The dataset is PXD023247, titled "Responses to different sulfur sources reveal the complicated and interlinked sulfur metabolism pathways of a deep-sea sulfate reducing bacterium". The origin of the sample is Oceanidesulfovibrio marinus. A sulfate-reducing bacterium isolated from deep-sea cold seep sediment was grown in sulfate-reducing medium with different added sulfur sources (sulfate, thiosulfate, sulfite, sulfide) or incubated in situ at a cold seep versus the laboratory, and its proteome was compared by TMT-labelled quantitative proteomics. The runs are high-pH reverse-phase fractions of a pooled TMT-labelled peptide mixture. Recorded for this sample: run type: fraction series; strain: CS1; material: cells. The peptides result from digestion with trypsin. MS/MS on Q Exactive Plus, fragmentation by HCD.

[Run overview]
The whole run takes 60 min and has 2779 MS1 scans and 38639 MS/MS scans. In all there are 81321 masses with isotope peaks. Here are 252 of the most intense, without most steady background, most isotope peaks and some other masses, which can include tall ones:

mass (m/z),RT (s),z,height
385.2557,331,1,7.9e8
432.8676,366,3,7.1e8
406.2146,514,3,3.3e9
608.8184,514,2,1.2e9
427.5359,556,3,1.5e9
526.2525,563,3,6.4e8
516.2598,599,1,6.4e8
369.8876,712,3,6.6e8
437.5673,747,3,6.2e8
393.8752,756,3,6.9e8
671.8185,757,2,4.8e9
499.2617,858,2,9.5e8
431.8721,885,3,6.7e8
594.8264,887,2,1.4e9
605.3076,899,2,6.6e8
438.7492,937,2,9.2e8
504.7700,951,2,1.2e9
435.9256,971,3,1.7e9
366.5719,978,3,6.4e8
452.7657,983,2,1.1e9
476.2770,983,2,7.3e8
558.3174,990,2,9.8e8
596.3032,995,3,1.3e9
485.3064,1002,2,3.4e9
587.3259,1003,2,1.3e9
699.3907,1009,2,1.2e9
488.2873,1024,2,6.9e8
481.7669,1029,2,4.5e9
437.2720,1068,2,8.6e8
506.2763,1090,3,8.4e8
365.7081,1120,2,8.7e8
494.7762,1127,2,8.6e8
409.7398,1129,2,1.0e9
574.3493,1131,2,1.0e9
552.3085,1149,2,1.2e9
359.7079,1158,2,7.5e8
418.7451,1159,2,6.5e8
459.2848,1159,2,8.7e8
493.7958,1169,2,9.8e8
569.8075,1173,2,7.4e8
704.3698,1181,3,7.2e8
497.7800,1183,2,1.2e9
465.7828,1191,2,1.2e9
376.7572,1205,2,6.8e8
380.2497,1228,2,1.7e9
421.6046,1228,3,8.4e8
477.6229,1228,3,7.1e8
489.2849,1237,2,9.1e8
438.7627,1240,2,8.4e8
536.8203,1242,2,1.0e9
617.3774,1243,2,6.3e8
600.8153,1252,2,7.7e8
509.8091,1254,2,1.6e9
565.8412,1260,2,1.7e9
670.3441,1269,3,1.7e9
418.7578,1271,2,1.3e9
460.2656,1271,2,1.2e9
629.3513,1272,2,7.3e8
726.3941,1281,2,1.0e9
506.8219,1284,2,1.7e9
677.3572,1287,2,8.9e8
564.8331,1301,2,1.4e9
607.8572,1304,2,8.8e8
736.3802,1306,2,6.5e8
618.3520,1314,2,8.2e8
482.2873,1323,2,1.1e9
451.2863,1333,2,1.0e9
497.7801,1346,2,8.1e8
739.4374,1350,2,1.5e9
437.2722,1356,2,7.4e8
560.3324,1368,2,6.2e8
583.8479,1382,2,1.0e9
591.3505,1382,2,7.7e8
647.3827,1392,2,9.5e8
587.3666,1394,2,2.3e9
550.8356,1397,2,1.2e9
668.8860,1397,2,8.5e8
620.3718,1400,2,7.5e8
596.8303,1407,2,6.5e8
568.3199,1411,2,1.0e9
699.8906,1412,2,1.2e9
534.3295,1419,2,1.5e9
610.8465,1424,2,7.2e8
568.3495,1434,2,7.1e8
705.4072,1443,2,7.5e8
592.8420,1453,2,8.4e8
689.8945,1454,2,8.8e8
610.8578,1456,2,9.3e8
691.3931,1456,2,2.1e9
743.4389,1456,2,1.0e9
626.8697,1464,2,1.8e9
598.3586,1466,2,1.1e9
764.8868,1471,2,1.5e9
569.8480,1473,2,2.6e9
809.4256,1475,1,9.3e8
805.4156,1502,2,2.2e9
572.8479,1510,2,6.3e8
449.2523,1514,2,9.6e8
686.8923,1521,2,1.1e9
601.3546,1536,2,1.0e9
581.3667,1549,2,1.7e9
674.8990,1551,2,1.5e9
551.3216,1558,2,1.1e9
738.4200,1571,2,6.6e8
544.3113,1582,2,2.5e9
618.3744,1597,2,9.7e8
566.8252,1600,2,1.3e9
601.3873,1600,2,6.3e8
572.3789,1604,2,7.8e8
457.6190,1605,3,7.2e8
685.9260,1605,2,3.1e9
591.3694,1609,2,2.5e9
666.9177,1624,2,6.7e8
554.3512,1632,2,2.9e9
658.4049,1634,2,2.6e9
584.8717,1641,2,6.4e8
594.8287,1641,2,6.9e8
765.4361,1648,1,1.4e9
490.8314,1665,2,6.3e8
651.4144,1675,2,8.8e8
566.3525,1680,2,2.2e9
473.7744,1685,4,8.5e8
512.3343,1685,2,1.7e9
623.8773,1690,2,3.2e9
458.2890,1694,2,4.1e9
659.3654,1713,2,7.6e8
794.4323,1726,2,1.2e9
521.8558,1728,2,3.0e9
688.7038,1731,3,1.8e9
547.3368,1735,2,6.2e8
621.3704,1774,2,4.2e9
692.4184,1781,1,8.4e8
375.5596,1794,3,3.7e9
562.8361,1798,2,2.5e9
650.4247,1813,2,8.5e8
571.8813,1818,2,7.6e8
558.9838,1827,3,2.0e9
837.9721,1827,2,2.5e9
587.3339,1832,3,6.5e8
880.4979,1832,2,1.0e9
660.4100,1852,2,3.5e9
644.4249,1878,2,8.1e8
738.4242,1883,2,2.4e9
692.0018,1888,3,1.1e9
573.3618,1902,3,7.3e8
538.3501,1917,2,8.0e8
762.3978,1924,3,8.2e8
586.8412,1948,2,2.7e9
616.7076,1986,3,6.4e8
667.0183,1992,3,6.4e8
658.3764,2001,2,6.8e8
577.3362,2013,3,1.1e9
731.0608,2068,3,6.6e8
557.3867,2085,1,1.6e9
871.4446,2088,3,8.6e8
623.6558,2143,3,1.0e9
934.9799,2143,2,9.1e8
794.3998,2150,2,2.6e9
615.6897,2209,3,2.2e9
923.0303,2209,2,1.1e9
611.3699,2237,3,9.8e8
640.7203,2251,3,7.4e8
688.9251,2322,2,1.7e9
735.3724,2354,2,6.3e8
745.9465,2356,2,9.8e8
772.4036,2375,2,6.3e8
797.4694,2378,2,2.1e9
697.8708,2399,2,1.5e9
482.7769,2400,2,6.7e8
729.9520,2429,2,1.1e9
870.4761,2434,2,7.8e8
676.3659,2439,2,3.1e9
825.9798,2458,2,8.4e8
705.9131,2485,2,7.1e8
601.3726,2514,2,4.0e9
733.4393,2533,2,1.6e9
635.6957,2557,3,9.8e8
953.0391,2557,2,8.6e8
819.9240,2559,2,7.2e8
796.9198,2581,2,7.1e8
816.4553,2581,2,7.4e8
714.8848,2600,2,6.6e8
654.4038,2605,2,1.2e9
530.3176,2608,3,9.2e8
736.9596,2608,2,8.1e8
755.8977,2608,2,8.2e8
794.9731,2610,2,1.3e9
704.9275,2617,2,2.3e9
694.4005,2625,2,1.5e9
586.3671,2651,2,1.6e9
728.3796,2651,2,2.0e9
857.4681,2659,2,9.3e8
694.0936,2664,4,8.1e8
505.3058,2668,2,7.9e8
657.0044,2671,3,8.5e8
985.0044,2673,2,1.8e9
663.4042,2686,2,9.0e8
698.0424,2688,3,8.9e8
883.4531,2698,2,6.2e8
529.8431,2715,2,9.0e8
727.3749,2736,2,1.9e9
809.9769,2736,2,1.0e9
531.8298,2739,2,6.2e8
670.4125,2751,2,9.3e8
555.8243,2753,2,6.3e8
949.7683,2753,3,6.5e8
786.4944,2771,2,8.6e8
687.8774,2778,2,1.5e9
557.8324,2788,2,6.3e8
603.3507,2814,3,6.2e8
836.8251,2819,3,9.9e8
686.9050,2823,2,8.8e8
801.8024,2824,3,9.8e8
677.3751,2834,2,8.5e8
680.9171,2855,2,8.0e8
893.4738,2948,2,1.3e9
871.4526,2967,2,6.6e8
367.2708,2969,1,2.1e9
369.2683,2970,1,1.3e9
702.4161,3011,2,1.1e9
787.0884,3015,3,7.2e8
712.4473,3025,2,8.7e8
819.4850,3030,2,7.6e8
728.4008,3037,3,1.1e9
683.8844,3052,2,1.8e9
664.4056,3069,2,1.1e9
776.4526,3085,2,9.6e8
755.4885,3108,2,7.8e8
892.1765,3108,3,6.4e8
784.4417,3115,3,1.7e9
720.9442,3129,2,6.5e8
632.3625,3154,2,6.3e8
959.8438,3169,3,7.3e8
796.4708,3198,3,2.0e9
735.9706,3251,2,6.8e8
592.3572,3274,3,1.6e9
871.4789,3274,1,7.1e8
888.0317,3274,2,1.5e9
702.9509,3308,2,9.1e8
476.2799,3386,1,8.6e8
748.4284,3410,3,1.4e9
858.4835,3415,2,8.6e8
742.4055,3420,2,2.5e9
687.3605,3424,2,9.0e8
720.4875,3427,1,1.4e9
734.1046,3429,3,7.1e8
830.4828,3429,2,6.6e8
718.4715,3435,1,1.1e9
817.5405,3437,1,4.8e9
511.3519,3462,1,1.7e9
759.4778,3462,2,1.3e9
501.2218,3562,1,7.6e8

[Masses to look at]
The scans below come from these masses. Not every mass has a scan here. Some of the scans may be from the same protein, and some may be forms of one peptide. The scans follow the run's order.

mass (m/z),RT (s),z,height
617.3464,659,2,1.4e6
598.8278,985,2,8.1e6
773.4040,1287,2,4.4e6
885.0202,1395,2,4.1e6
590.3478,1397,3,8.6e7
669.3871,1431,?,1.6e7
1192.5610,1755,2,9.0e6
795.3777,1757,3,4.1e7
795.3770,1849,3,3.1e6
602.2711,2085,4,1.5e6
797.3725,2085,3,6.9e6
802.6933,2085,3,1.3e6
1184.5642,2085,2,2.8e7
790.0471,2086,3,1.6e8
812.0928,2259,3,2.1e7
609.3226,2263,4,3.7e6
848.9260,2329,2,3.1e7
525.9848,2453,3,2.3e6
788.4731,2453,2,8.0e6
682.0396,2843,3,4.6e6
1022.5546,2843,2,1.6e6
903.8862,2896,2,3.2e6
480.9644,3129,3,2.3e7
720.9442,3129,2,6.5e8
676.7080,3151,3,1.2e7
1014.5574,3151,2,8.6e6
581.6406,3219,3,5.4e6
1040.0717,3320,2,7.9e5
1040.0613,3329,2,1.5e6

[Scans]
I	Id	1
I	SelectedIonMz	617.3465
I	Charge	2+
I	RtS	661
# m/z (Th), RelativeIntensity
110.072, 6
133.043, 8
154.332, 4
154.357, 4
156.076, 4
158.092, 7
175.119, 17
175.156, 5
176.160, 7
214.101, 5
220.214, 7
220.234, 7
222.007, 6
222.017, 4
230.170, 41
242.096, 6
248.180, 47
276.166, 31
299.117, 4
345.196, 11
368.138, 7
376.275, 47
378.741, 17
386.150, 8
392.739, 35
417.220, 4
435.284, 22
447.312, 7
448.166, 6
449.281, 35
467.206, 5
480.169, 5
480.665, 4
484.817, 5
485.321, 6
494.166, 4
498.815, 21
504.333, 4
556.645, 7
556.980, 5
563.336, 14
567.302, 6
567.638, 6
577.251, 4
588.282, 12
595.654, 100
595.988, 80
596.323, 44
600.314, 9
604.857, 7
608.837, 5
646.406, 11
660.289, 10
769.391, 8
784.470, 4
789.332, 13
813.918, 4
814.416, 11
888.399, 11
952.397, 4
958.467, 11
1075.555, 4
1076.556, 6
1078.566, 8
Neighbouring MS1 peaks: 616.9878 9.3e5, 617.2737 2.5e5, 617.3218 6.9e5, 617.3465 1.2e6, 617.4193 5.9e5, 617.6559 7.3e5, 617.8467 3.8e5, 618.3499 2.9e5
Peptide matches: none found

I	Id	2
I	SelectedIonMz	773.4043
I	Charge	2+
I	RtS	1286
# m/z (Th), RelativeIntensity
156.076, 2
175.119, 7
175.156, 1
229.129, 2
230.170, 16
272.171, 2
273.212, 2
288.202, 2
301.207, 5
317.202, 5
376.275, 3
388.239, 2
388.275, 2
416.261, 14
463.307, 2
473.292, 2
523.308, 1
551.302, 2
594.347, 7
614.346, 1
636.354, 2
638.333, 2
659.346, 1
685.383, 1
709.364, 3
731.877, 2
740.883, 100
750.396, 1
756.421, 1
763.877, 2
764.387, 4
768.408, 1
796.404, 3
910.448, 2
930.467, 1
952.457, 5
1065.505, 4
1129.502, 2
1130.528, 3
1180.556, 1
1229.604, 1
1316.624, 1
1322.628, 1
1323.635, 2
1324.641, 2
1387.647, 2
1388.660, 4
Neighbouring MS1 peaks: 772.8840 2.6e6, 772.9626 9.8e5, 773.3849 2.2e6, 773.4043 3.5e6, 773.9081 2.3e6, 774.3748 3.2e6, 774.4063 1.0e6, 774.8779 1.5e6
Peptide matches:
- (+229.16)-SVGYNSDMSK(+229.16)	99%
Fragment ions: 230.17 -> tag ion; 317.20 -> b1; 376.28 -> y1; 388.28 -> a2; 463.31 -> y2; 473.29 -> b3; 594.35 -> y3; 636.35 -> b4; 750.40 -> b5; 796.40 -> y5; 910.45 -> y6; 952.46 -> b7; 1130.53 -> y8; 1229.60 -> y9

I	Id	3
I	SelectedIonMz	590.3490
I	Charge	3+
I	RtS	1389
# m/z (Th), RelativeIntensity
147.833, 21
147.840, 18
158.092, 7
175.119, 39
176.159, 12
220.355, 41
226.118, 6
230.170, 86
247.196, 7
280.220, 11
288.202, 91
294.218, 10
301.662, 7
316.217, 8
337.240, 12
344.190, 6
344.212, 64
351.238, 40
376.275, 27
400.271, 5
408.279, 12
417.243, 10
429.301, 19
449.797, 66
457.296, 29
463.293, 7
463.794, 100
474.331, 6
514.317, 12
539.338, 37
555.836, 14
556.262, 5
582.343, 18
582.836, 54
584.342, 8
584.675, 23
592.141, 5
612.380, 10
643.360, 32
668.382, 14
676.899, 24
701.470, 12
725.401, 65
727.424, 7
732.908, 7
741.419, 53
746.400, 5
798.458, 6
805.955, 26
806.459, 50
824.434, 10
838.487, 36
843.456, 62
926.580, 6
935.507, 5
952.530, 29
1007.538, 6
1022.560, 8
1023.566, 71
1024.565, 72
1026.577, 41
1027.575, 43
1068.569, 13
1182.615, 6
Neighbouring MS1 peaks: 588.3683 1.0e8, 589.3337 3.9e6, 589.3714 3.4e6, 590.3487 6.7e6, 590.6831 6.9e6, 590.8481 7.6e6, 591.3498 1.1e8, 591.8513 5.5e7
Peptide matches:
- (+229.16)-K(+229.16)NPQPSLEEIR	99%
Fragment ions: 158.09 -> y1-NH3; 175.12 -> y1; 230.17 -> tag ion; 288.20 -> y2; 294.22 -> b1++; 351.24 -> b2++; 417.24 -> y3; 463.79 -> b4++; 555.84 -> b6++; 556.26 -> int(PSLEE); 584.34 -> precursor-H2O+++; 584.68 -> precursor-NH3+++; 612.38 -> b7++; 668.38 -> b8-NH3++; 676.90 -> b8++; 701.47 -> b2; 732.91 -> b9-NH3++; 741.42 -> b9++; 746.40 -> y6; 843.46 -> y7; 926.58 -> b4; 1068.57 -> y9; 1182.62 -> y10

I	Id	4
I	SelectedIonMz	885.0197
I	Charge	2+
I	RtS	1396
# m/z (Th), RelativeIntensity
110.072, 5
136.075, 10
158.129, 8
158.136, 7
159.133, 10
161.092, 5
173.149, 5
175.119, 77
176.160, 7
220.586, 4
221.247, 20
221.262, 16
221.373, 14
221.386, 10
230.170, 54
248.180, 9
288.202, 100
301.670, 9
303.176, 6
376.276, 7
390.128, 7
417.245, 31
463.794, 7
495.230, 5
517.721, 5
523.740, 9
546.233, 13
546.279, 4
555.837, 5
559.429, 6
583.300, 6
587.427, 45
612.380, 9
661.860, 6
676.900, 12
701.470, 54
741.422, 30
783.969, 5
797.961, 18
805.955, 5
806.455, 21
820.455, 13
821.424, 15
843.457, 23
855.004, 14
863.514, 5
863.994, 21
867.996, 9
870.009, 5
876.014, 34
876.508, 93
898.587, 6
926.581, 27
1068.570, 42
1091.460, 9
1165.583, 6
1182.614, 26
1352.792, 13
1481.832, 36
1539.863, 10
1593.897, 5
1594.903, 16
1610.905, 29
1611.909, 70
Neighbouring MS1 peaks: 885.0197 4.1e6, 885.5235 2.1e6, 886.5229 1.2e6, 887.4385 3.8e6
The same neutral mass as scan 3, at another charge and at about the same time. The peaks in common include scan 3's b8++, b9++, y1, y2, y3, y7, y9 and y10.
Peptide matches:
- (+229.16)-K(+229.16)NPQPSLEEIR	99%
Fragment ions: 175.12 -> y1; 230.17 -> tag ion; 288.20 -> y2; 417.25 -> y3; 555.84 -> b6++; 559.43 -> a1; 583.30 -> y10-NH3++; 587.43 -> b1; 612.38 -> b7++; 676.90 -> b8++; 701.47 -> b2; 741.42 -> b9++; 797.96 -> b10++; 843.46 -> y7; 876.01 -> precursor-H2O++; 876.51 -> precursor-NH3++; 898.59 -> a4; 926.58 -> b4; 1068.57 -> y9; 1165.58 -> y10-NH3; 1182.61 -> y10; 1352.79 -> b8; 1481.83 -> b9

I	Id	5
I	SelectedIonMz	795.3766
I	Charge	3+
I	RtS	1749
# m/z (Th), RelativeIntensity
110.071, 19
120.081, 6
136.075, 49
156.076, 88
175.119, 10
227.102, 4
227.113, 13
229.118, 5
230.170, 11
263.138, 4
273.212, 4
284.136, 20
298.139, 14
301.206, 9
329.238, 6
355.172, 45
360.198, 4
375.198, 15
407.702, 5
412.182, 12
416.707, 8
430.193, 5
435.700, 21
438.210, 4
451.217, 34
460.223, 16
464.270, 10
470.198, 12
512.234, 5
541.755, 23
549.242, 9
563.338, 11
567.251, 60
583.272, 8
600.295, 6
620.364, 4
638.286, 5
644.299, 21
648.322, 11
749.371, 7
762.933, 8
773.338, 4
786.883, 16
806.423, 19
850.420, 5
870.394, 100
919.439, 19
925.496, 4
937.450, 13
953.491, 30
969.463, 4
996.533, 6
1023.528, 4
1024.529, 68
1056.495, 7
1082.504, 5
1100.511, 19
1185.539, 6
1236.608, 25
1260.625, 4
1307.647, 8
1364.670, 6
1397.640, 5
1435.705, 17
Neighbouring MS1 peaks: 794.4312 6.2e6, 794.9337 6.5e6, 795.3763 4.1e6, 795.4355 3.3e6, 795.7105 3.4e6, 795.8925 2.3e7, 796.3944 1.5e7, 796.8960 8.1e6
Peptide matches:
- (+229.16)-M(+15.99)DGVTTSYVESVPEGPDAER	99%
Fragment ions: 136.08 -> immonium Y; 175.12 -> y1; 230.17 -> tag ion; 375.20 -> y3; 435.70 -> y8++; 451.22 -> int(TSYV); 644.30 -> y6; 648.32 -> b4; 749.37 -> b5; 773.34 -> y7; 850.42 -> b6; 870.39 -> y8; 919.44 -> b7-H2O; 937.45 -> b7; 969.46 -> y9; 1056.50 -> y10; 1082.50 -> b8-H2O; 1100.51 -> b8; 1185.54 -> y11; 1397.64 -> b11-H2O

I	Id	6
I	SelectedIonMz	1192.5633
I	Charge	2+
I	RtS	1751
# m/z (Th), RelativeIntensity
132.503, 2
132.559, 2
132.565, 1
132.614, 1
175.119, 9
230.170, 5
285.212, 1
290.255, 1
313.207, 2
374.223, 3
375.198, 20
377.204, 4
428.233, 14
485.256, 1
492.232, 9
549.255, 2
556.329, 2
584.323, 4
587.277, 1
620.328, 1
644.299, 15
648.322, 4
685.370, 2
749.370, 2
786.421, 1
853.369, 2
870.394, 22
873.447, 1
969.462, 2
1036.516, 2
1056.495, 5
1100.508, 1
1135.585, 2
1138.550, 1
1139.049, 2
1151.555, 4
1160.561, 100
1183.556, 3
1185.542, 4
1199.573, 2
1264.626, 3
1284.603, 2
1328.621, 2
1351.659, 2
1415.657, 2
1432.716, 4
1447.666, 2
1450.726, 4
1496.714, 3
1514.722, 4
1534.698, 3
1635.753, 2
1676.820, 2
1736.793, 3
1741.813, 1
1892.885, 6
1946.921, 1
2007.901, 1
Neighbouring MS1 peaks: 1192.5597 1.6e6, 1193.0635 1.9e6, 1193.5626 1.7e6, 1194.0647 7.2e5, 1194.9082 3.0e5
Same neutral mass as scan 5, at another charge and at about the same time. The peaks in common include that scan's b8, y1, y3, y6, y8, y9, y10 and y11.
Peptide matches:
- (+229.16)-M(+15.99)DGVTTSYVESVPEGPDAER	99%
Fragment ions: 175.12 -> y1; 230.17 -> tag ion; 375.20 -> y3; 377.20 -> b1; 428.23 -> b2-CH4SO; 485.26 -> b3-CH4SO; 492.23 -> b2; 549.26 -> b3; 584.32 -> b4-CH4SO; 587.28 -> y5; 620.33 -> a4; 644.30 -> y6; 648.32 -> b4; 685.37 -> b5-CH4SO; 749.37 -> b5; 786.42 -> b6-CH4SO; 853.37 -> y8-NH3; 870.39 -> y8; 873.45 -> b7-CH4SO; 969.46 -> y9; 1036.52 -> b8-CH4SO; 1056.50 -> y10; 1100.51 -> b8; 1135.59 -> b9-CH4SO; 1160.56 -> precursor-CH4SO++; 1183.56 -> precursor-H2O++; 1185.54 -> y11; 1199.57 -> b9; 1264.63 -> b10-CH4SO; 1284.60 -> y12; 1328.62 -> b10; 1351.66 -> b11-CH4SO; 1415.66 -> b11; 1447.67 -> y13; 1450.73 -> b12-CH4SO; 1496.71 -> b12-H2O; 1514.72 -> b12; 1534.70 -> y14; 1635.75 -> y15; 1676.82 -> b14-CH4SO; 1736.79 -> y16; 1892.89 -> y18; 2007.90 -> y19

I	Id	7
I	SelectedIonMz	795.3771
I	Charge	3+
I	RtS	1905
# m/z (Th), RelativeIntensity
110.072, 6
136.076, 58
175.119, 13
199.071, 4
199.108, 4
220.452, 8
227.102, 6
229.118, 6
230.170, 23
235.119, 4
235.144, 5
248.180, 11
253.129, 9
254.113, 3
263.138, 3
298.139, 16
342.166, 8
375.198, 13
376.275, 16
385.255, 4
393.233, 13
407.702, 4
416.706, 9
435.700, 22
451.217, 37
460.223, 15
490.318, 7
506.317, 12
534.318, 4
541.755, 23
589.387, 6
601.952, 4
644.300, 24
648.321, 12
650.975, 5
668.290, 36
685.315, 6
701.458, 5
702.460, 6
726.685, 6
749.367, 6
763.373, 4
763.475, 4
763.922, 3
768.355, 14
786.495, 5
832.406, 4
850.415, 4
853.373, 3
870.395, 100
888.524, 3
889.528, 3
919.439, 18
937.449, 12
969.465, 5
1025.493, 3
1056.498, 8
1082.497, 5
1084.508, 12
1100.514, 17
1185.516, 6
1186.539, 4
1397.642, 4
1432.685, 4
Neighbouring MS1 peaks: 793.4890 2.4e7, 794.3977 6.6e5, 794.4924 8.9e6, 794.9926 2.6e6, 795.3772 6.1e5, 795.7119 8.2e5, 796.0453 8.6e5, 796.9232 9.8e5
Same precursor as scan 5, but 3 min later. Recurring here: scan 5's b8, y1, y3, y6, y8, y8++, y9 and y10.
Peptide matches:
- (+229.16)-M(+15.99)DGVTTSYVESVPEGPDAER	99%
Fragment ions: 136.08 -> immonium Y; 175.12 -> y1; 199.11 -> int(PE-CO); 227.10 -> int(PE); 229.12 -> int(VE); 230.17 -> tag ion; 235.14 -> int(YV-CO); 263.14 -> int(YV); 375.20 -> y3; 435.70 -> y8++; 451.22 -> int(TSYV); 644.30 -> y6; 648.32 -> b4; 749.37 -> b5; 832.41 -> b6-H2O; 850.42 -> b6; 853.37 -> y8-NH3; 870.40 -> y8; 919.44 -> b7-H2O; 937.45 -> b7; 969.47 -> y9; 1056.50 -> y10; 1082.50 -> b8-H2O; 1100.51 -> b8; 1397.64 -> b11-H2O

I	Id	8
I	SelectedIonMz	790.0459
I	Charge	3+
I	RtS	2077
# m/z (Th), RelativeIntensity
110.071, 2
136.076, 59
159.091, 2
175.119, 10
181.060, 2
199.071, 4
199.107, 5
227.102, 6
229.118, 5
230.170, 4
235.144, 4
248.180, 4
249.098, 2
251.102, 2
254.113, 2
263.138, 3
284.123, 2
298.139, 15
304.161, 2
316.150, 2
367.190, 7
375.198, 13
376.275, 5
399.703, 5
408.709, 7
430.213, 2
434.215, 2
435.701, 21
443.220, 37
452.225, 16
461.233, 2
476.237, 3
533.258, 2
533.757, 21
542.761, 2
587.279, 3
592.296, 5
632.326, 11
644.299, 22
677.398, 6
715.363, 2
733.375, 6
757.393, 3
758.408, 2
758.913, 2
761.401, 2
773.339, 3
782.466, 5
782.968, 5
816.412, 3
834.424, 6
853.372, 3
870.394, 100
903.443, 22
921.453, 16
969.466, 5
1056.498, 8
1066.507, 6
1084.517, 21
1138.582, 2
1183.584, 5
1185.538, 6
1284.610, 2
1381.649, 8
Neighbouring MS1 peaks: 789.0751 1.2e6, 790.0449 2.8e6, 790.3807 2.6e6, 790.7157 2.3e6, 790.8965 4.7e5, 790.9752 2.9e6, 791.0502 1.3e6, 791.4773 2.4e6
Relative to scan 5, this peptide measures about 15.99 Da lighter. Recurring here: that scan's y3, y6, y7, y8, y8++, y9, y10 and y11. Shifted by that mass: scan 5's b4 to 632.33, b5 to 733.38, b6 to 834.42, b7 to 921.45, b8 to 1084.52.
Peptide matches:
- (+229.16)-MDGVTTSYVESVPEGPDAER	99%
Fragment ions: 136.08 -> immonium Y; 175.12 -> y1; 199.11 -> int(PE-CO); 227.10 -> int(PE); 229.12 -> int(VE); 230.17 -> tag ion; 235.14 -> int(YV-CO); 251.10 -> int(SY); 263.14 -> int(YV); 284.12 -> int(PEG); 298.14 -> int(VES-H2O); 304.16 -> y2; 316.15 -> int(VES); 375.20 -> y3; 435.70 -> y8++; 476.24 -> b2; 533.26 -> b3; 587.28 -> y5; 632.33 -> b4; 644.30 -> y6; 715.36 -> b5-H2O; 733.38 -> b5; 773.34 -> y7; 816.41 -> b6-H2O; 834.42 -> b6; 853.37 -> y8-NH3; 870.39 -> y8; 903.44 -> b7-H2O; 921.45 -> b7; 969.47 -> y9; 1056.50 -> y10; 1066.51 -> b8-H2O; 1084.52 -> b8; 1183.58 -> b9; 1185.54 -> y11; 1284.61 -> y12; 1381.65 -> b11-H2O

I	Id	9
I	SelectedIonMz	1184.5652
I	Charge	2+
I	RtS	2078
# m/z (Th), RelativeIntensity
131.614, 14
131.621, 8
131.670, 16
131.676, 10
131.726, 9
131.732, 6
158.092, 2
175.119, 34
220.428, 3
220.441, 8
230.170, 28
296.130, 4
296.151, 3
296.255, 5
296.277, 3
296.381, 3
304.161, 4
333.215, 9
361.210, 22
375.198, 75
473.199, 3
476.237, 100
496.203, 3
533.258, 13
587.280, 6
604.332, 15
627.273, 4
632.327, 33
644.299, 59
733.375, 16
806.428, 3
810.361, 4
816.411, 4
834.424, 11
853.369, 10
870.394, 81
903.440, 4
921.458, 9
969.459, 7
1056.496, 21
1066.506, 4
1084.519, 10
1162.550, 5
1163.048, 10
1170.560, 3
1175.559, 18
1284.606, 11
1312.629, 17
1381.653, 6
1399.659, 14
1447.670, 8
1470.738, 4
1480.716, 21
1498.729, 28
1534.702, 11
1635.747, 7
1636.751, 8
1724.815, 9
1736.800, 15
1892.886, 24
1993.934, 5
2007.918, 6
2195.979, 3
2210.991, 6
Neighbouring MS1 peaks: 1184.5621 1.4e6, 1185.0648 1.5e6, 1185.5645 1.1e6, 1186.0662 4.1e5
Same neutral mass as scan 8, at another charge and at about the same time. The peaks in common include that scan's y2, y3, y5, y6, y8, y9, y10 and y12.
Peptide matches:
- (+229.16)-MDGVTTSYVESVPEGPDAER	99%
Fragment ions: 158.09 -> y1-NH3; 175.12 -> y1; 230.17 -> tag ion; 304.16 -> y2; 333.22 -> a1; 361.21 -> b1; 375.20 -> y3; 473.20 -> y4-NH3; 476.24 -> b2; 496.20 -> int(PEGPD); 533.26 -> b3; 587.28 -> y5; 604.33 -> a4; 627.27 -> y6-NH3; 632.33 -> b4; 644.30 -> y6; 733.38 -> b5; 806.43 -> a6; 816.41 -> b6-H2O; 834.42 -> b6; 853.37 -> y8-NH3; 870.39 -> y8; 903.44 -> b7-H2O; 921.46 -> b7; 969.46 -> y9; 1056.50 -> y10; 1066.51 -> b8-H2O; 1084.52 -> b8; 1175.56 -> precursor-H2O++; 1284.61 -> y12; 1312.63 -> b10; 1381.65 -> b11-H2O; 1399.66 -> b11; 1447.67 -> y13; 1470.74 -> a12; 1480.72 -> b12-H2O; 1498.73 -> b12; 1534.70 -> y14; 1635.75 -> y15; 1636.75 -> y15 M+1; 1724.82 -> b14; 1736.80 -> y16; 1892.89 -> y18; 1993.93 -> b17; 2007.92 -> y19

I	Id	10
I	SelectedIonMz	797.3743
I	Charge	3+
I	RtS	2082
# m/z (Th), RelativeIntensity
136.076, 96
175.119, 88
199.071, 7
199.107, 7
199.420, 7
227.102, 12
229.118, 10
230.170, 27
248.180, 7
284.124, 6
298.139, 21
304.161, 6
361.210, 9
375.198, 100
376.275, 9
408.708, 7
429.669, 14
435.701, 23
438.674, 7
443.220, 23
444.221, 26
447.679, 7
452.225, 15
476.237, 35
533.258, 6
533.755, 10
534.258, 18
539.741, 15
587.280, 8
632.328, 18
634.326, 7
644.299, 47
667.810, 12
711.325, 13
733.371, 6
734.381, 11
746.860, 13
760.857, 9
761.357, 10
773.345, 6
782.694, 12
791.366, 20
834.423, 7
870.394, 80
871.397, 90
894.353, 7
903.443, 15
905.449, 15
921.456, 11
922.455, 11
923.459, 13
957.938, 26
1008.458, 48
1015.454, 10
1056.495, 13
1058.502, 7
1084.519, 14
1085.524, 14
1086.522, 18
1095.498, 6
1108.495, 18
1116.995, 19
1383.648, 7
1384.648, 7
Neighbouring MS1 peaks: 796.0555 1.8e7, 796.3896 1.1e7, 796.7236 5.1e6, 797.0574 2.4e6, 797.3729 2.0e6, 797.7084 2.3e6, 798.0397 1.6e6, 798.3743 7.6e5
Compared with scan 8, this peptide measures about 21.99 Da heavier. Recurring here: that scan's y2, y3, y5, y6, y7, y8, y8++ and y10.
Peptide matches:
- (+229.16)-MDGVTTSYVESVPEGPDAER with a sodium ion in place of a proton (+21.982 Da); the site is not settled	90%
Fragment ions: 136.08 -> immonium Y; 175.12 -> y1; 199.11 -> int(PE-CO); 227.10 -> int(PE); 230.17 -> tag ion; 284.12 -> int(PEG); 304.16 -> y2; 361.21 -> b1; 375.20 -> y3; 435.70 -> y8++; 476.24 -> b2; 533.26 -> b3; 587.28 -> y5; 632.33 -> b4; 644.30 -> y6; 733.37 -> b5; 773.35 -> y7; 791.37 -> precursor-H2O+++; 834.42 -> b6; 870.39 -> y8; 903.44 -> b7-H2O; 921.46 -> b7; 922.46 -> b7 M+1; 923.46 -> b7 M+2; 957.94 -> y18++; 1015.45 -> y19++; 1056.50 -> y10; 1084.52 -> b8; 1085.52 -> b8 M+1; 1086.52 -> b8 M+2

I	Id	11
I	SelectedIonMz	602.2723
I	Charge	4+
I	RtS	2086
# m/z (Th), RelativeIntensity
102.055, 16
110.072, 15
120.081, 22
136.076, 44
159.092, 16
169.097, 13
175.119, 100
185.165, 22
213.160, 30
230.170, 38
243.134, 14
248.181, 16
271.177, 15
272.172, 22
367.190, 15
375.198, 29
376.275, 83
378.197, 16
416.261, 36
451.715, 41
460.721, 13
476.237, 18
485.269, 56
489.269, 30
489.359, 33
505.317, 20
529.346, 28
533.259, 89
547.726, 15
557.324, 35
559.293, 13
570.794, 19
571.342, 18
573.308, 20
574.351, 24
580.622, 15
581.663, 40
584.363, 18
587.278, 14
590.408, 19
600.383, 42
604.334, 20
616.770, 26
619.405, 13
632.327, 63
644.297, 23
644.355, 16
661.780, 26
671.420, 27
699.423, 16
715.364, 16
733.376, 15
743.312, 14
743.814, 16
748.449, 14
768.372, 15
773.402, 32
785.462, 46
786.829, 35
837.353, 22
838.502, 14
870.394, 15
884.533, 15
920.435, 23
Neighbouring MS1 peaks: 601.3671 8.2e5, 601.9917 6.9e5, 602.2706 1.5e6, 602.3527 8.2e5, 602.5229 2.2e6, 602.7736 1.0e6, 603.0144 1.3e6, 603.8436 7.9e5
Compared with scan 8, this peptide measures about 37.94 Da heavier. Recurring here: that scan's b3, b4, b5, y1, y3, y5, y6 and y8.
Peptide matches:
- (+229.16)-MDGVTTSYVESVPEGPDAER plus a calcium ion in place of two protons (+37.947 Da), site not determined	90%
Fragment ions: 102.06 -> immonium E; 136.08 -> immonium Y; 175.12 -> y1; 230.17 -> tag ion; 375.20 -> y3; 476.24 -> b2; 533.26 -> b3; 587.28 -> y5; 604.33 -> a4; 632.33 -> b4; 644.30 -> y6; 661.78 -> y12++; 715.36 -> b5-H2O; 733.38 -> b5; 743.31 -> y13++; 743.81 -> y13++ M+1; 786.83 -> y14++; 837.35 -> y15++; 870.39 -> y8

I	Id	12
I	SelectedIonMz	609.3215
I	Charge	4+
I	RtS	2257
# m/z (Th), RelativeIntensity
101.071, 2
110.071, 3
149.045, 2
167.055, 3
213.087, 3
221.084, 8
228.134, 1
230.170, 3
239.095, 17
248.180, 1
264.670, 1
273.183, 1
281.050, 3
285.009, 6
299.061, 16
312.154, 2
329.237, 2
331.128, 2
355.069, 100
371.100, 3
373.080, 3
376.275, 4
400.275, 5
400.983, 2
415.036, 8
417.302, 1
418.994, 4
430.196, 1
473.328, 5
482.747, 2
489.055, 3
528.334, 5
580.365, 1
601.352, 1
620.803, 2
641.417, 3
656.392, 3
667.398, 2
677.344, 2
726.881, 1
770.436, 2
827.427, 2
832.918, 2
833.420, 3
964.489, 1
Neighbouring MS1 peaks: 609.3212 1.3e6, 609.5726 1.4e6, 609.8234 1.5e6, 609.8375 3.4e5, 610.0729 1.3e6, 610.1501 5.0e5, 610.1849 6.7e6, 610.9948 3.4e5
Peptide matches:
- (+229.16)-VAQQNPDVIFEHC(+57.02)SGFK(+229.16)	99%
Fragment ions: 101.07 -> immonium Q; 110.07 -> immonium H; 230.17 -> tag ion; 329.24 -> b1; 376.28 -> y1; 400.28 -> b2; 482.75 -> y6++; 528.33 -> b3; 580.37 -> y3; 620.80 -> y8++; 656.39 -> b4; 667.40 -> y4; 677.34 -> y9++; 726.88 -> y10++; 770.44 -> b5; 827.43 -> y5; 832.92 -> y12++; 833.42 -> y12++ M+1; 964.49 -> y6

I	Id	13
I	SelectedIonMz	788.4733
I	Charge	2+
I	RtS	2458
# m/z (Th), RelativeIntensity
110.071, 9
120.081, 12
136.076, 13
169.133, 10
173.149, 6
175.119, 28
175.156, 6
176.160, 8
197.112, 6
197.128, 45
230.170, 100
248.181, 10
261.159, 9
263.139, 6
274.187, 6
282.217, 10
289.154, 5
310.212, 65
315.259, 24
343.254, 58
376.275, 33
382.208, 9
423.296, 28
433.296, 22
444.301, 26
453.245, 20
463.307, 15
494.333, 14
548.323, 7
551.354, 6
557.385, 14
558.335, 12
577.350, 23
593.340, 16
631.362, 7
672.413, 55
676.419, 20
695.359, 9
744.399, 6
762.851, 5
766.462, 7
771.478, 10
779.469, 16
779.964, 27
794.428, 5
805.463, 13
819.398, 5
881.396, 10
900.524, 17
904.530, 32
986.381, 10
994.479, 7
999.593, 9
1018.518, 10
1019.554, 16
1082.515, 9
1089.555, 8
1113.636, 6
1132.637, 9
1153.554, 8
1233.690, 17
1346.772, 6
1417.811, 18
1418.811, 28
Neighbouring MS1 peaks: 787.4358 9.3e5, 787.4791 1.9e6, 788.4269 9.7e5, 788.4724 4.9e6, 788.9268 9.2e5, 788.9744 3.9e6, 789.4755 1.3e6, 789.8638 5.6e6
Peptide matches:
- (+229.16)-LTLDVEVNSK(+229.16)	99%
Fragment ions: 230.17 -> tag ion; 315.26 -> a1; 343.25 -> b1; 376.28 -> y1; 444.30 -> b2; 463.31 -> y2; 557.39 -> b3; 577.35 -> y3; 672.41 -> b4; 676.42 -> y4; 771.48 -> b5; 779.47 -> precursor-H2O++; 779.96 -> precursor-NH3++; 805.46 -> y5; 900.52 -> b6; 904.53 -> y6; 999.59 -> b7; 1019.55 -> y7; 1113.64 -> b8; 1132.64 -> y8; 1233.69 -> y9

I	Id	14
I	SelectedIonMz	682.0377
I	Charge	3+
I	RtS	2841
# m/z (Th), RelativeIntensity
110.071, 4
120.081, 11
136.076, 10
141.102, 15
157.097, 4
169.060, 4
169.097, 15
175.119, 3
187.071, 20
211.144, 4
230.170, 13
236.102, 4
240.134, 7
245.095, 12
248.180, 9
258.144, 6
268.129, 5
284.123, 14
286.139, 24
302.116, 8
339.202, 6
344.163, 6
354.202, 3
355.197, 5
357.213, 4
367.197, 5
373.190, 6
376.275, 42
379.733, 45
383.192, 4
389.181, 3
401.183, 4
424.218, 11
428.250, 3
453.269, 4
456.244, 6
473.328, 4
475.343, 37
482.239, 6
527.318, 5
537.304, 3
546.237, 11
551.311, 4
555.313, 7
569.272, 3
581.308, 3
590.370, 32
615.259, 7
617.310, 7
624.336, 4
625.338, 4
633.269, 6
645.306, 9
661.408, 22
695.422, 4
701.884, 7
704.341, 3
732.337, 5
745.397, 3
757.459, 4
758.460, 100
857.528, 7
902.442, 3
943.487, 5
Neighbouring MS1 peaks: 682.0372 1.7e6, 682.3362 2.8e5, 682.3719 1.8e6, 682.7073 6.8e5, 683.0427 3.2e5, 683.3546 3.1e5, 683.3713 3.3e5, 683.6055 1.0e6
Peptide matches:
- EGVVGLSPFGPM(+15.99)VPADVK(+229.16)	98%
Fragment ions: 120.08 -> immonium F; 141.10 -> int(PA-CO); 157.10 -> int(GV); 169.06 -> b2-H2O; 169.10 -> int(PA); 187.07 -> b2; 230.17 -> tag ion; 245.10 -> int(PM(+15.99)); 258.14 -> a3; 268.13 -> b3-H2O; 284.12 -> int(PAD); 286.14 -> b3; 302.12 -> int(GPM(+15.99)); 344.16 -> int(PM(+15.99)V); 355.20 -> int(GLSP); 357.21 -> int(VGLS); 367.20 -> b4-H2O; 376.28 -> y1; 379.73 -> y5++; 383.19 -> int(VPAD); 389.18 -> int(SPFG); 401.18 -> int(GPM(+15.99)V); 424.22 -> b5-H2O; 475.34 -> y2; 527.32 -> a6; 537.30 -> b6-H2O; 546.24 -> int(PFGPM(+15.99)); 551.31 -> y8++; 555.31 -> b6; 590.37 -> y3; 624.34 -> b7-H2O; 645.31 -> int(PFGPM(+15.99)V); 661.41 -> y4; 701.88 -> y11++; 745.40 -> y12++; 758.46 -> y5; 857.53 -> y6; 943.49 -> b10

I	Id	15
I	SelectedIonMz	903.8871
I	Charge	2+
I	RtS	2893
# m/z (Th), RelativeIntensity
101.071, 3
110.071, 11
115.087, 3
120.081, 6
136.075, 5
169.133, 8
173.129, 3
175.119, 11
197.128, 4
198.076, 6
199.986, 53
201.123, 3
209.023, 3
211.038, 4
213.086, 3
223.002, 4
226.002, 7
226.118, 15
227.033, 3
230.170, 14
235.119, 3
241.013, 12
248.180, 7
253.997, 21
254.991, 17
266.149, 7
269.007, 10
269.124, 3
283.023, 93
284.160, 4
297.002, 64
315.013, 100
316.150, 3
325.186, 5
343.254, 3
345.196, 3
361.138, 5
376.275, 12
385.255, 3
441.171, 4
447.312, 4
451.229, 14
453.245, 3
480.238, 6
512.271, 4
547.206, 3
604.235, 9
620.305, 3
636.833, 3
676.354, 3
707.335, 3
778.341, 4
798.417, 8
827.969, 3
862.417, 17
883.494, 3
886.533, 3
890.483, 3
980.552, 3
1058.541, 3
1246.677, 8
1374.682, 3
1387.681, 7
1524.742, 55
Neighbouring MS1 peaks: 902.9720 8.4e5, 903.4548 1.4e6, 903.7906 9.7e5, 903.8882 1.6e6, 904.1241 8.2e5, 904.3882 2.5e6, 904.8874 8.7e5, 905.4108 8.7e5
Peptide matches: none found

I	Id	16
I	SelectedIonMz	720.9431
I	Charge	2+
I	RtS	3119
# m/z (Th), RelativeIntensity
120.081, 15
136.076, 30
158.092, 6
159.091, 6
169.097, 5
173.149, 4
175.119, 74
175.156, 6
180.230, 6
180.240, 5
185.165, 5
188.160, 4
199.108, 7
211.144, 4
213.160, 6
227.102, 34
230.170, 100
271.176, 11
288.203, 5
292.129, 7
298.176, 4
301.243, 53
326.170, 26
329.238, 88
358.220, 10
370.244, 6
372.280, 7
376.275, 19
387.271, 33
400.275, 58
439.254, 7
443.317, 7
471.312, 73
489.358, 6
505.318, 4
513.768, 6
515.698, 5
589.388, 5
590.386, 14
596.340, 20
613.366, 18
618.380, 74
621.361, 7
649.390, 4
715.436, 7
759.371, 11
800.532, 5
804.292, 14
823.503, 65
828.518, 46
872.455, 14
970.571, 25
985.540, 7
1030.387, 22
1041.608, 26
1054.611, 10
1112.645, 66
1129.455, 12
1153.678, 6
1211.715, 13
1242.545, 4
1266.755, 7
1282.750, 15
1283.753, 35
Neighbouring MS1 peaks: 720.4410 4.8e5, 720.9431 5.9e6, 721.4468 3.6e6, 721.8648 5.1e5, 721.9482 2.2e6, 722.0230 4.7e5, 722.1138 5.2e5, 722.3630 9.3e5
Peptide matches:
- (+229.16)-VAAFPIPEVIR	99%
Fragment ions: 120.08 -> immonium F; 158.09 -> y1-NH3; 175.12 -> y1; 185.17 -> int(VI-CO); 199.11 -> int(PE-CO); 211.14 -> int(PI); 213.16 -> int(VI); 227.10 -> int(PE); 230.17 -> tag ion; 271.18 -> y2-NH3; 288.20 -> y2; 301.24 -> a1; 326.17 -> int(PEV); 329.24 -> b1; 370.24 -> y3-NH3; 372.28 -> a2; 387.27 -> y3; 400.28 -> b2; 439.25 -> int(IPEV); 443.32 -> a3; 471.31 -> b3; 590.39 -> a4; 596.34 -> y5-NH3; 613.37 -> y5; 618.38 -> b4; 649.39 -> int(PIPEVI); 715.44 -> b5; 823.50 -> y7; 828.52 -> b6; 970.57 -> y8; 1041.61 -> y9; 1054.61 -> b8; 1112.65 -> y10; 1153.68 -> b9; 1266.76 -> b10

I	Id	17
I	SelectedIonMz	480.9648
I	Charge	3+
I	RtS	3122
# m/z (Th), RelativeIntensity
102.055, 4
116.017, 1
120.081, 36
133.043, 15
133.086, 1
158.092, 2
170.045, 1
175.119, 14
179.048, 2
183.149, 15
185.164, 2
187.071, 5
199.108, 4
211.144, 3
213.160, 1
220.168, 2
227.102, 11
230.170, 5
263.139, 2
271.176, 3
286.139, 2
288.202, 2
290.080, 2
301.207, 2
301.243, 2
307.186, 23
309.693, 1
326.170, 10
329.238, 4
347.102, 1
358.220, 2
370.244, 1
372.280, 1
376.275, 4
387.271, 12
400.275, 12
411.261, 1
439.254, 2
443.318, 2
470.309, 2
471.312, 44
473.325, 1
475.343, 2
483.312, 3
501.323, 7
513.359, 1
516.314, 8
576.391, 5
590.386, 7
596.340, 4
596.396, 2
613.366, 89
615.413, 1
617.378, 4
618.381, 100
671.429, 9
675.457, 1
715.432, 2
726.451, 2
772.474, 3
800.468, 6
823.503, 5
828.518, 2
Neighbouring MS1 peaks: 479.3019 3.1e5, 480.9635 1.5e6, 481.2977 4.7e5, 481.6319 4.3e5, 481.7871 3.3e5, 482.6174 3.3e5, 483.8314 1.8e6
The same neutral mass as scan 16, in a different charge state and at about the same time. Recurring here: scan 16's b4, b5, b6, y1, y2, y3, y5 and y7.
Peptide matches:
- (+229.16)-VAAFPIPEVIR	99%
Fragment ions: 102.06 -> immonium E; 120.08 -> immonium F; 158.09 -> y1-NH3; 175.12 -> y1; 183.15 -> int(PI-CO); 185.16 -> int(VI-CO); 199.11 -> int(PE-CO); 211.14 -> int(PI); 213.16 -> int(VI); 227.10 -> int(PE); 230.17 -> tag ion; 271.18 -> y2-NH3; 288.20 -> y2; 301.24 -> a1; 307.19 -> y5++; 326.17 -> int(PEV); 329.24 -> b1; 370.24 -> y3-NH3; 372.28 -> a2; 387.27 -> y3; 400.28 -> b2; 439.25 -> int(IPEV); 443.32 -> a3; 471.31 -> b3; 516.31 -> y4; 590.39 -> a4; 596.34 -> y5-NH3; 613.37 -> y5; 618.38 -> b4; 715.43 -> b5; 726.45 -> y6; 823.50 -> y7; 828.52 -> b6

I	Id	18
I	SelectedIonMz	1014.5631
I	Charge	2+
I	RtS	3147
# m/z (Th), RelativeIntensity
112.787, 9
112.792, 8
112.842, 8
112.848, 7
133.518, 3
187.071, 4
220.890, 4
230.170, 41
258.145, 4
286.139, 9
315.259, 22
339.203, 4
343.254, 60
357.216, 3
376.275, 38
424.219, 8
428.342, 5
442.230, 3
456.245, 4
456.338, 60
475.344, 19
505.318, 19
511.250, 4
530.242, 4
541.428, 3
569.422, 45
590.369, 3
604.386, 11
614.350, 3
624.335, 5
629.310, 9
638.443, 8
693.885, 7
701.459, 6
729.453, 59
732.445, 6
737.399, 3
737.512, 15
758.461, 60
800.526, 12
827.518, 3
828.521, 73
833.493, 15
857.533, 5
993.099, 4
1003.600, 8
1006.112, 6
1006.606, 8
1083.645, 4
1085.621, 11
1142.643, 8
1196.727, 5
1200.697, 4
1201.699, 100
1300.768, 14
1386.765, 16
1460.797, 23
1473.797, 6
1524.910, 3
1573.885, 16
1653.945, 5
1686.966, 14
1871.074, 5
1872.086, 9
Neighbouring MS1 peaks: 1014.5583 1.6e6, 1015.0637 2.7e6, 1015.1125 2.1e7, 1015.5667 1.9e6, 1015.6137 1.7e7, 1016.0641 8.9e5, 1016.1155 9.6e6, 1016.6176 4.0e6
Compared with scan 14, this peptide measures about 15.98 Da lighter. The peaks in common include that scan's b2, b3, y1, y2, y3, y5 and y6. Shifted by that mass, divided by the ion's charge: that scan's y11++ to 693.89, y12++ to 737.40.
Peptide matches:
- EGVVGLSPFGPMVPADVK(+229.16)	90%
Fragment ions: 187.07 -> b2; 230.17 -> tag ion; 258.15 -> a3; 286.14 -> b3; 357.22 -> int(VGLS); 376.28 -> y1; 424.22 -> b5-H2O; 442.23 -> b5; 475.34 -> y2; 530.24 -> int(PFGPM); 590.37 -> y3; 624.34 -> b7-H2O; 629.31 -> int(PFGPMV); 693.89 -> y11++; 737.40 -> y12++; 758.46 -> y5; 857.53 -> y6; 1085.62 -> y8; 1142.64 -> y9; 1386.77 -> y11; 1473.80 -> y12

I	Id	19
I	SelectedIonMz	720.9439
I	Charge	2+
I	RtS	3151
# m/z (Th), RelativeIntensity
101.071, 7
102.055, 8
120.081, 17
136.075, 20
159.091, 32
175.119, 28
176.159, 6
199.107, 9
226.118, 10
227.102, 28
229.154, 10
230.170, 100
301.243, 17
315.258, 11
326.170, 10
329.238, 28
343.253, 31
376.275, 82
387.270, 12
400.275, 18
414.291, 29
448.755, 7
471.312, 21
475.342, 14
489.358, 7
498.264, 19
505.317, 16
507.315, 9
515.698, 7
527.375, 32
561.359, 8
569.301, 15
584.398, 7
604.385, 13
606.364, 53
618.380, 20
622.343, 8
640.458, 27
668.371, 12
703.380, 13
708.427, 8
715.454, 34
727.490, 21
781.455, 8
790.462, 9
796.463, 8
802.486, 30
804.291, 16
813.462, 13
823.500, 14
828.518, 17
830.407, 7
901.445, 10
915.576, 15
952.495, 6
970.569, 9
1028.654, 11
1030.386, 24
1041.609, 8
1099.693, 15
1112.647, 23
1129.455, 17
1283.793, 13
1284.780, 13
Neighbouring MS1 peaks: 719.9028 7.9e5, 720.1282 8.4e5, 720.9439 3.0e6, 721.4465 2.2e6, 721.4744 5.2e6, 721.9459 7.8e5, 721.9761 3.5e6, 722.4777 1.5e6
Same neutral mass as scan 17, in a different charge state and at about the same time. The peaks in common include scan 17's b1, b2, b3, b4, b6, y1, y3 and y7.
Peptide matches:
- (+229.16)-VAAFPIPEVIR	99%
Fragment ions: 102.06 -> immonium E; 120.08 -> immonium F; 175.12 -> y1; 230.17 -> tag ion; 301.24 -> a1; 326.17 -> int(PEV); 329.24 -> b1; 387.27 -> y3; 400.28 -> b2; 471.31 -> b3; 618.38 -> b4; 823.50 -> y7; 828.52 -> b6; 970.57 -> y8; 1041.61 -> y9; 1112.65 -> y10

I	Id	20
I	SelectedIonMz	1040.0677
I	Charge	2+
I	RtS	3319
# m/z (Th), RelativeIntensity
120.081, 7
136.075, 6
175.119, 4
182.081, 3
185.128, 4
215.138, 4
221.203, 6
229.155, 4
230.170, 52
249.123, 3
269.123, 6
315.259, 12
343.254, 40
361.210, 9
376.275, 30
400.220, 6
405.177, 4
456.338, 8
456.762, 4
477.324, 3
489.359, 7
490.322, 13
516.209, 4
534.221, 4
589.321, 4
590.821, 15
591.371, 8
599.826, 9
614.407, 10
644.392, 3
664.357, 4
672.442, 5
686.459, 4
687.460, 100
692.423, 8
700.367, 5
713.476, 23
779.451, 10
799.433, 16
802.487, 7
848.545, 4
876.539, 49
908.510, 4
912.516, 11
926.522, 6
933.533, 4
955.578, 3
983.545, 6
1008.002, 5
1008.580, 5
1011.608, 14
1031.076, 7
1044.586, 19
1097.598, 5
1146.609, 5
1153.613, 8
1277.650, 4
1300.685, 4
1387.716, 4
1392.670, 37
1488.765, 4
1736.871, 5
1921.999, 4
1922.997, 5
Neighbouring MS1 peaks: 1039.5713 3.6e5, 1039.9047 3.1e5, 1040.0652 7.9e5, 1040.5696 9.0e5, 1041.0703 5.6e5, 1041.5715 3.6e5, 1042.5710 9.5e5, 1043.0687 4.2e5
Peptide matches:
- (+229.16)-IFTTSFGYMDPTLK(+229.16)	99%
Fragment ions: 120.08 -> immonium F; 136.08 -> immonium Y; 215.14 -> int(TL); 230.17 -> tag ion; 249.12 -> int(FT); 315.26 -> a1; 343.25 -> b1; 376.28 -> y1; 489.36 -> y2; 490.32 -> b2; 591.37 -> b3; 687.46 -> y4; 692.42 -> b4; 779.45 -> b5; 802.49 -> y5; 908.51 -> b6-H2O; 926.52 -> b6; 933.53 -> y6; 983.55 -> b7; 1031.08 -> precursor-H2O++; 1146.61 -> b8; 1153.61 -> y8; 1277.65 -> b9; 1300.69 -> y9; 1387.72 -> y10; 1392.67 -> b10; 1488.77 -> y11; 1736.87 -> y13

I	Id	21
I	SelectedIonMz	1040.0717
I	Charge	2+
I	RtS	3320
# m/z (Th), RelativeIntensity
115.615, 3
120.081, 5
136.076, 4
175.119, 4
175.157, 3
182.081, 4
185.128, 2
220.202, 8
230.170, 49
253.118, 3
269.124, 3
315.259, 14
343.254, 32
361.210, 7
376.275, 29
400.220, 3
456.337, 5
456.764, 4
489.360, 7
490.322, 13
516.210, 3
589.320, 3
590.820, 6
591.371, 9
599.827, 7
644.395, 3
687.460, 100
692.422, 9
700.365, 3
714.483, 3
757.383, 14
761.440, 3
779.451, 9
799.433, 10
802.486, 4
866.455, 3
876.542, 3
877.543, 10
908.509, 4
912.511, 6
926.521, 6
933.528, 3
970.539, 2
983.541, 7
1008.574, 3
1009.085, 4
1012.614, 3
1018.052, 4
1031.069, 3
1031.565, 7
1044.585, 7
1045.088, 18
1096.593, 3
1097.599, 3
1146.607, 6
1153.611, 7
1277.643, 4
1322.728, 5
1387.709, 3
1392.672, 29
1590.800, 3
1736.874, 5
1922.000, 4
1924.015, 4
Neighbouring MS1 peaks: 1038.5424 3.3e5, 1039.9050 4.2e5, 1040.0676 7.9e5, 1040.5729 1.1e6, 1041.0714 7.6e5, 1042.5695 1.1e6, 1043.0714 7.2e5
The same precursor as scan 20 and at about the same time. Recurring here: that scan's y1, y2, y4, y5, y6, y8, y10 and y13.
Peptide matches:
- (+229.16)-IFTTSFGYMDPTLK(+229.16)	99%
Fragment ions: 120.08 -> immonium F; 136.08 -> immonium Y; 230.17 -> tag ion; 315.26 -> a1; 343.25 -> b1; 376.28 -> y1; 489.36 -> y2; 490.32 -> b2; 591.37 -> b3; 687.46 -> y4; 692.42 -> b4; 761.44 -> b5-H2O; 779.45 -> b5; 802.49 -> y5; 908.51 -> b6-H2O; 926.52 -> b6; 933.53 -> y6; 983.54 -> b7; 1031.07 -> precursor-H2O++; 1031.57 -> precursor-H2O++ M+1; 1096.59 -> y7; 1097.60 -> y7 M+1; 1146.61 -> b8; 1153.61 -> y8; 1277.64 -> b9; 1387.71 -> y10; 1392.67 -> b10; 1736.87 -> y13

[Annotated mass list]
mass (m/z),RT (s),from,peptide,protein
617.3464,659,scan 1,unassigned,-
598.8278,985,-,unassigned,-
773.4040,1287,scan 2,(+229.16)-SVGYNSDMSK(+229.16),BMP family ABC transporter substrate-binding protein (A0A6P1ZQ49)
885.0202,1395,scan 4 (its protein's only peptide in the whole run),(+229.16)-K(+229.16)NPQPSLEEIR,(2Fe-2S)-binding protein (A0ABX6NFI6) (rests on one peptide)
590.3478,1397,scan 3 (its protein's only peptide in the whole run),(+229.16)-K(+229.16)NPQPSLEEIR,(2Fe-2S)-binding protein (A0ABX6NFI6) (rests on one peptide)
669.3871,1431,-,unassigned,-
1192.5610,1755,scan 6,(+229.16)-M(+15.99)DGVTTSYVESVPEGPDAER,BMP family ABC transporter substrate-binding protein (A0A6P1ZQ49)
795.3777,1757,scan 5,(+229.16)-M(+15.99)DGVTTSYVESVPEGPDAER,BMP family ABC transporter substrate-binding protein (A0A6P1ZQ49)
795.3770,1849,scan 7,(+229.16)-M(+15.99)DGVTTSYVESVPEGPDAER,BMP family ABC transporter substrate-binding protein (A0A6P1ZQ49)
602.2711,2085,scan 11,(+229.16)-MDGVTTSYVESVPEGPDAER with a calcium ion in place of two protons (+37.947 Da); the site is not settled,BMP family ABC transporter substrate-binding protein (A0A6P1ZQ49)
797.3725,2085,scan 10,"(+229.16)-MDGVTTSYVESVPEGPDAER, carrying a sodium ion in place of a proton (+21.982 Da) at an undetermined site",BMP family ABC transporter substrate-binding protein (A0A6P1ZQ49)
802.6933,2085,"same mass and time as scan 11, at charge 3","(+229.16)-MDGVTTSYVESVPEGPDAER plus a calcium ion in place of two protons (+37.947 Da), site not determined",BMP family ABC transporter substrate-binding protein (A0A6P1ZQ49)
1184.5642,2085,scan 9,(+229.16)-MDGVTTSYVESVPEGPDAER,BMP family ABC transporter substrate-binding protein (A0A6P1ZQ49)
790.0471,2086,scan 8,(+229.16)-MDGVTTSYVESVPEGPDAER,BMP family ABC transporter substrate-binding protein (A0A6P1ZQ49)
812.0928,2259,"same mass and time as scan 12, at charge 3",(+229.16)-VAQQNPDVIFEHC(+57.02)SGFK(+229.16),BMP family ABC transporter substrate-binding protein (A0A6P1ZQ49)
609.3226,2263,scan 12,(+229.16)-VAQQNPDVIFEHC(+57.02)SGFK(+229.16),BMP family ABC transporter substrate-binding protein (A0A6P1ZQ49)
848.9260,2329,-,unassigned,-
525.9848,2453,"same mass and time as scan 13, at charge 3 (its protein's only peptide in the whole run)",(+229.16)-LTLDVEVNSK(+229.16),Flagellar protein FliL (A0ABX6NM83) (rests on one peptide)
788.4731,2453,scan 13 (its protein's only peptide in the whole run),(+229.16)-LTLDVEVNSK(+229.16),Flagellar protein FliL (A0ABX6NM83) (rests on one peptide)
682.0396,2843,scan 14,EGVVGLSPFGPM(+15.99)VPADVK(+229.16),BMP family ABC transporter substrate-binding protein (A0A6P1ZQ49)
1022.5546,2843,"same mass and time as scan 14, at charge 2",EGVVGLSPFGPM(+15.99)VPADVK(+229.16),BMP family ABC transporter substrate-binding protein (A0A6P1ZQ49)
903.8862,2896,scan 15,unassigned,-
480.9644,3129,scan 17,(+229.16)-VAAFPIPEVIR,BMP family ABC transporter substrate-binding protein (A0A6P1ZQ49)
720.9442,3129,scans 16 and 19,(+229.16)-VAAFPIPEVIR,BMP family ABC transporter substrate-binding protein (A0A6P1ZQ49)
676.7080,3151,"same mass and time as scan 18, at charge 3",EGVVGLSPFGPMVPADVK(+229.16),BMP family ABC transporter substrate-binding protein (A0A6P1ZQ49)
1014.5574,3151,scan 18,EGVVGLSPFGPMVPADVK(+229.16),BMP family ABC transporter substrate-binding protein (A0A6P1ZQ49)
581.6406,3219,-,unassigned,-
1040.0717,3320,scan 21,(+229.16)-IFTTSFGYMDPTLK(+229.16),BMP family ABC transporter substrate-binding protein (A0A6P1ZQ49)
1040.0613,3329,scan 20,(+229.16)-IFTTSFGYMDPTLK(+229.16),BMP family ABC transporter substrate-binding protein (A0A6P1ZQ49)

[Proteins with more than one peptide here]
- Scans 2, 5, 6, 7, 8, 9, 10, 11, 12, 14, 16, 17, 18, 19, 20 and 21: 6 peptides of BMP family ABC transporter substrate-binding protein (DQK91_01575, A0A6P1ZQ49). These scans cover residues 58-77, 90-120, 155-165, 232-241 and 282-299 of its 356 residues.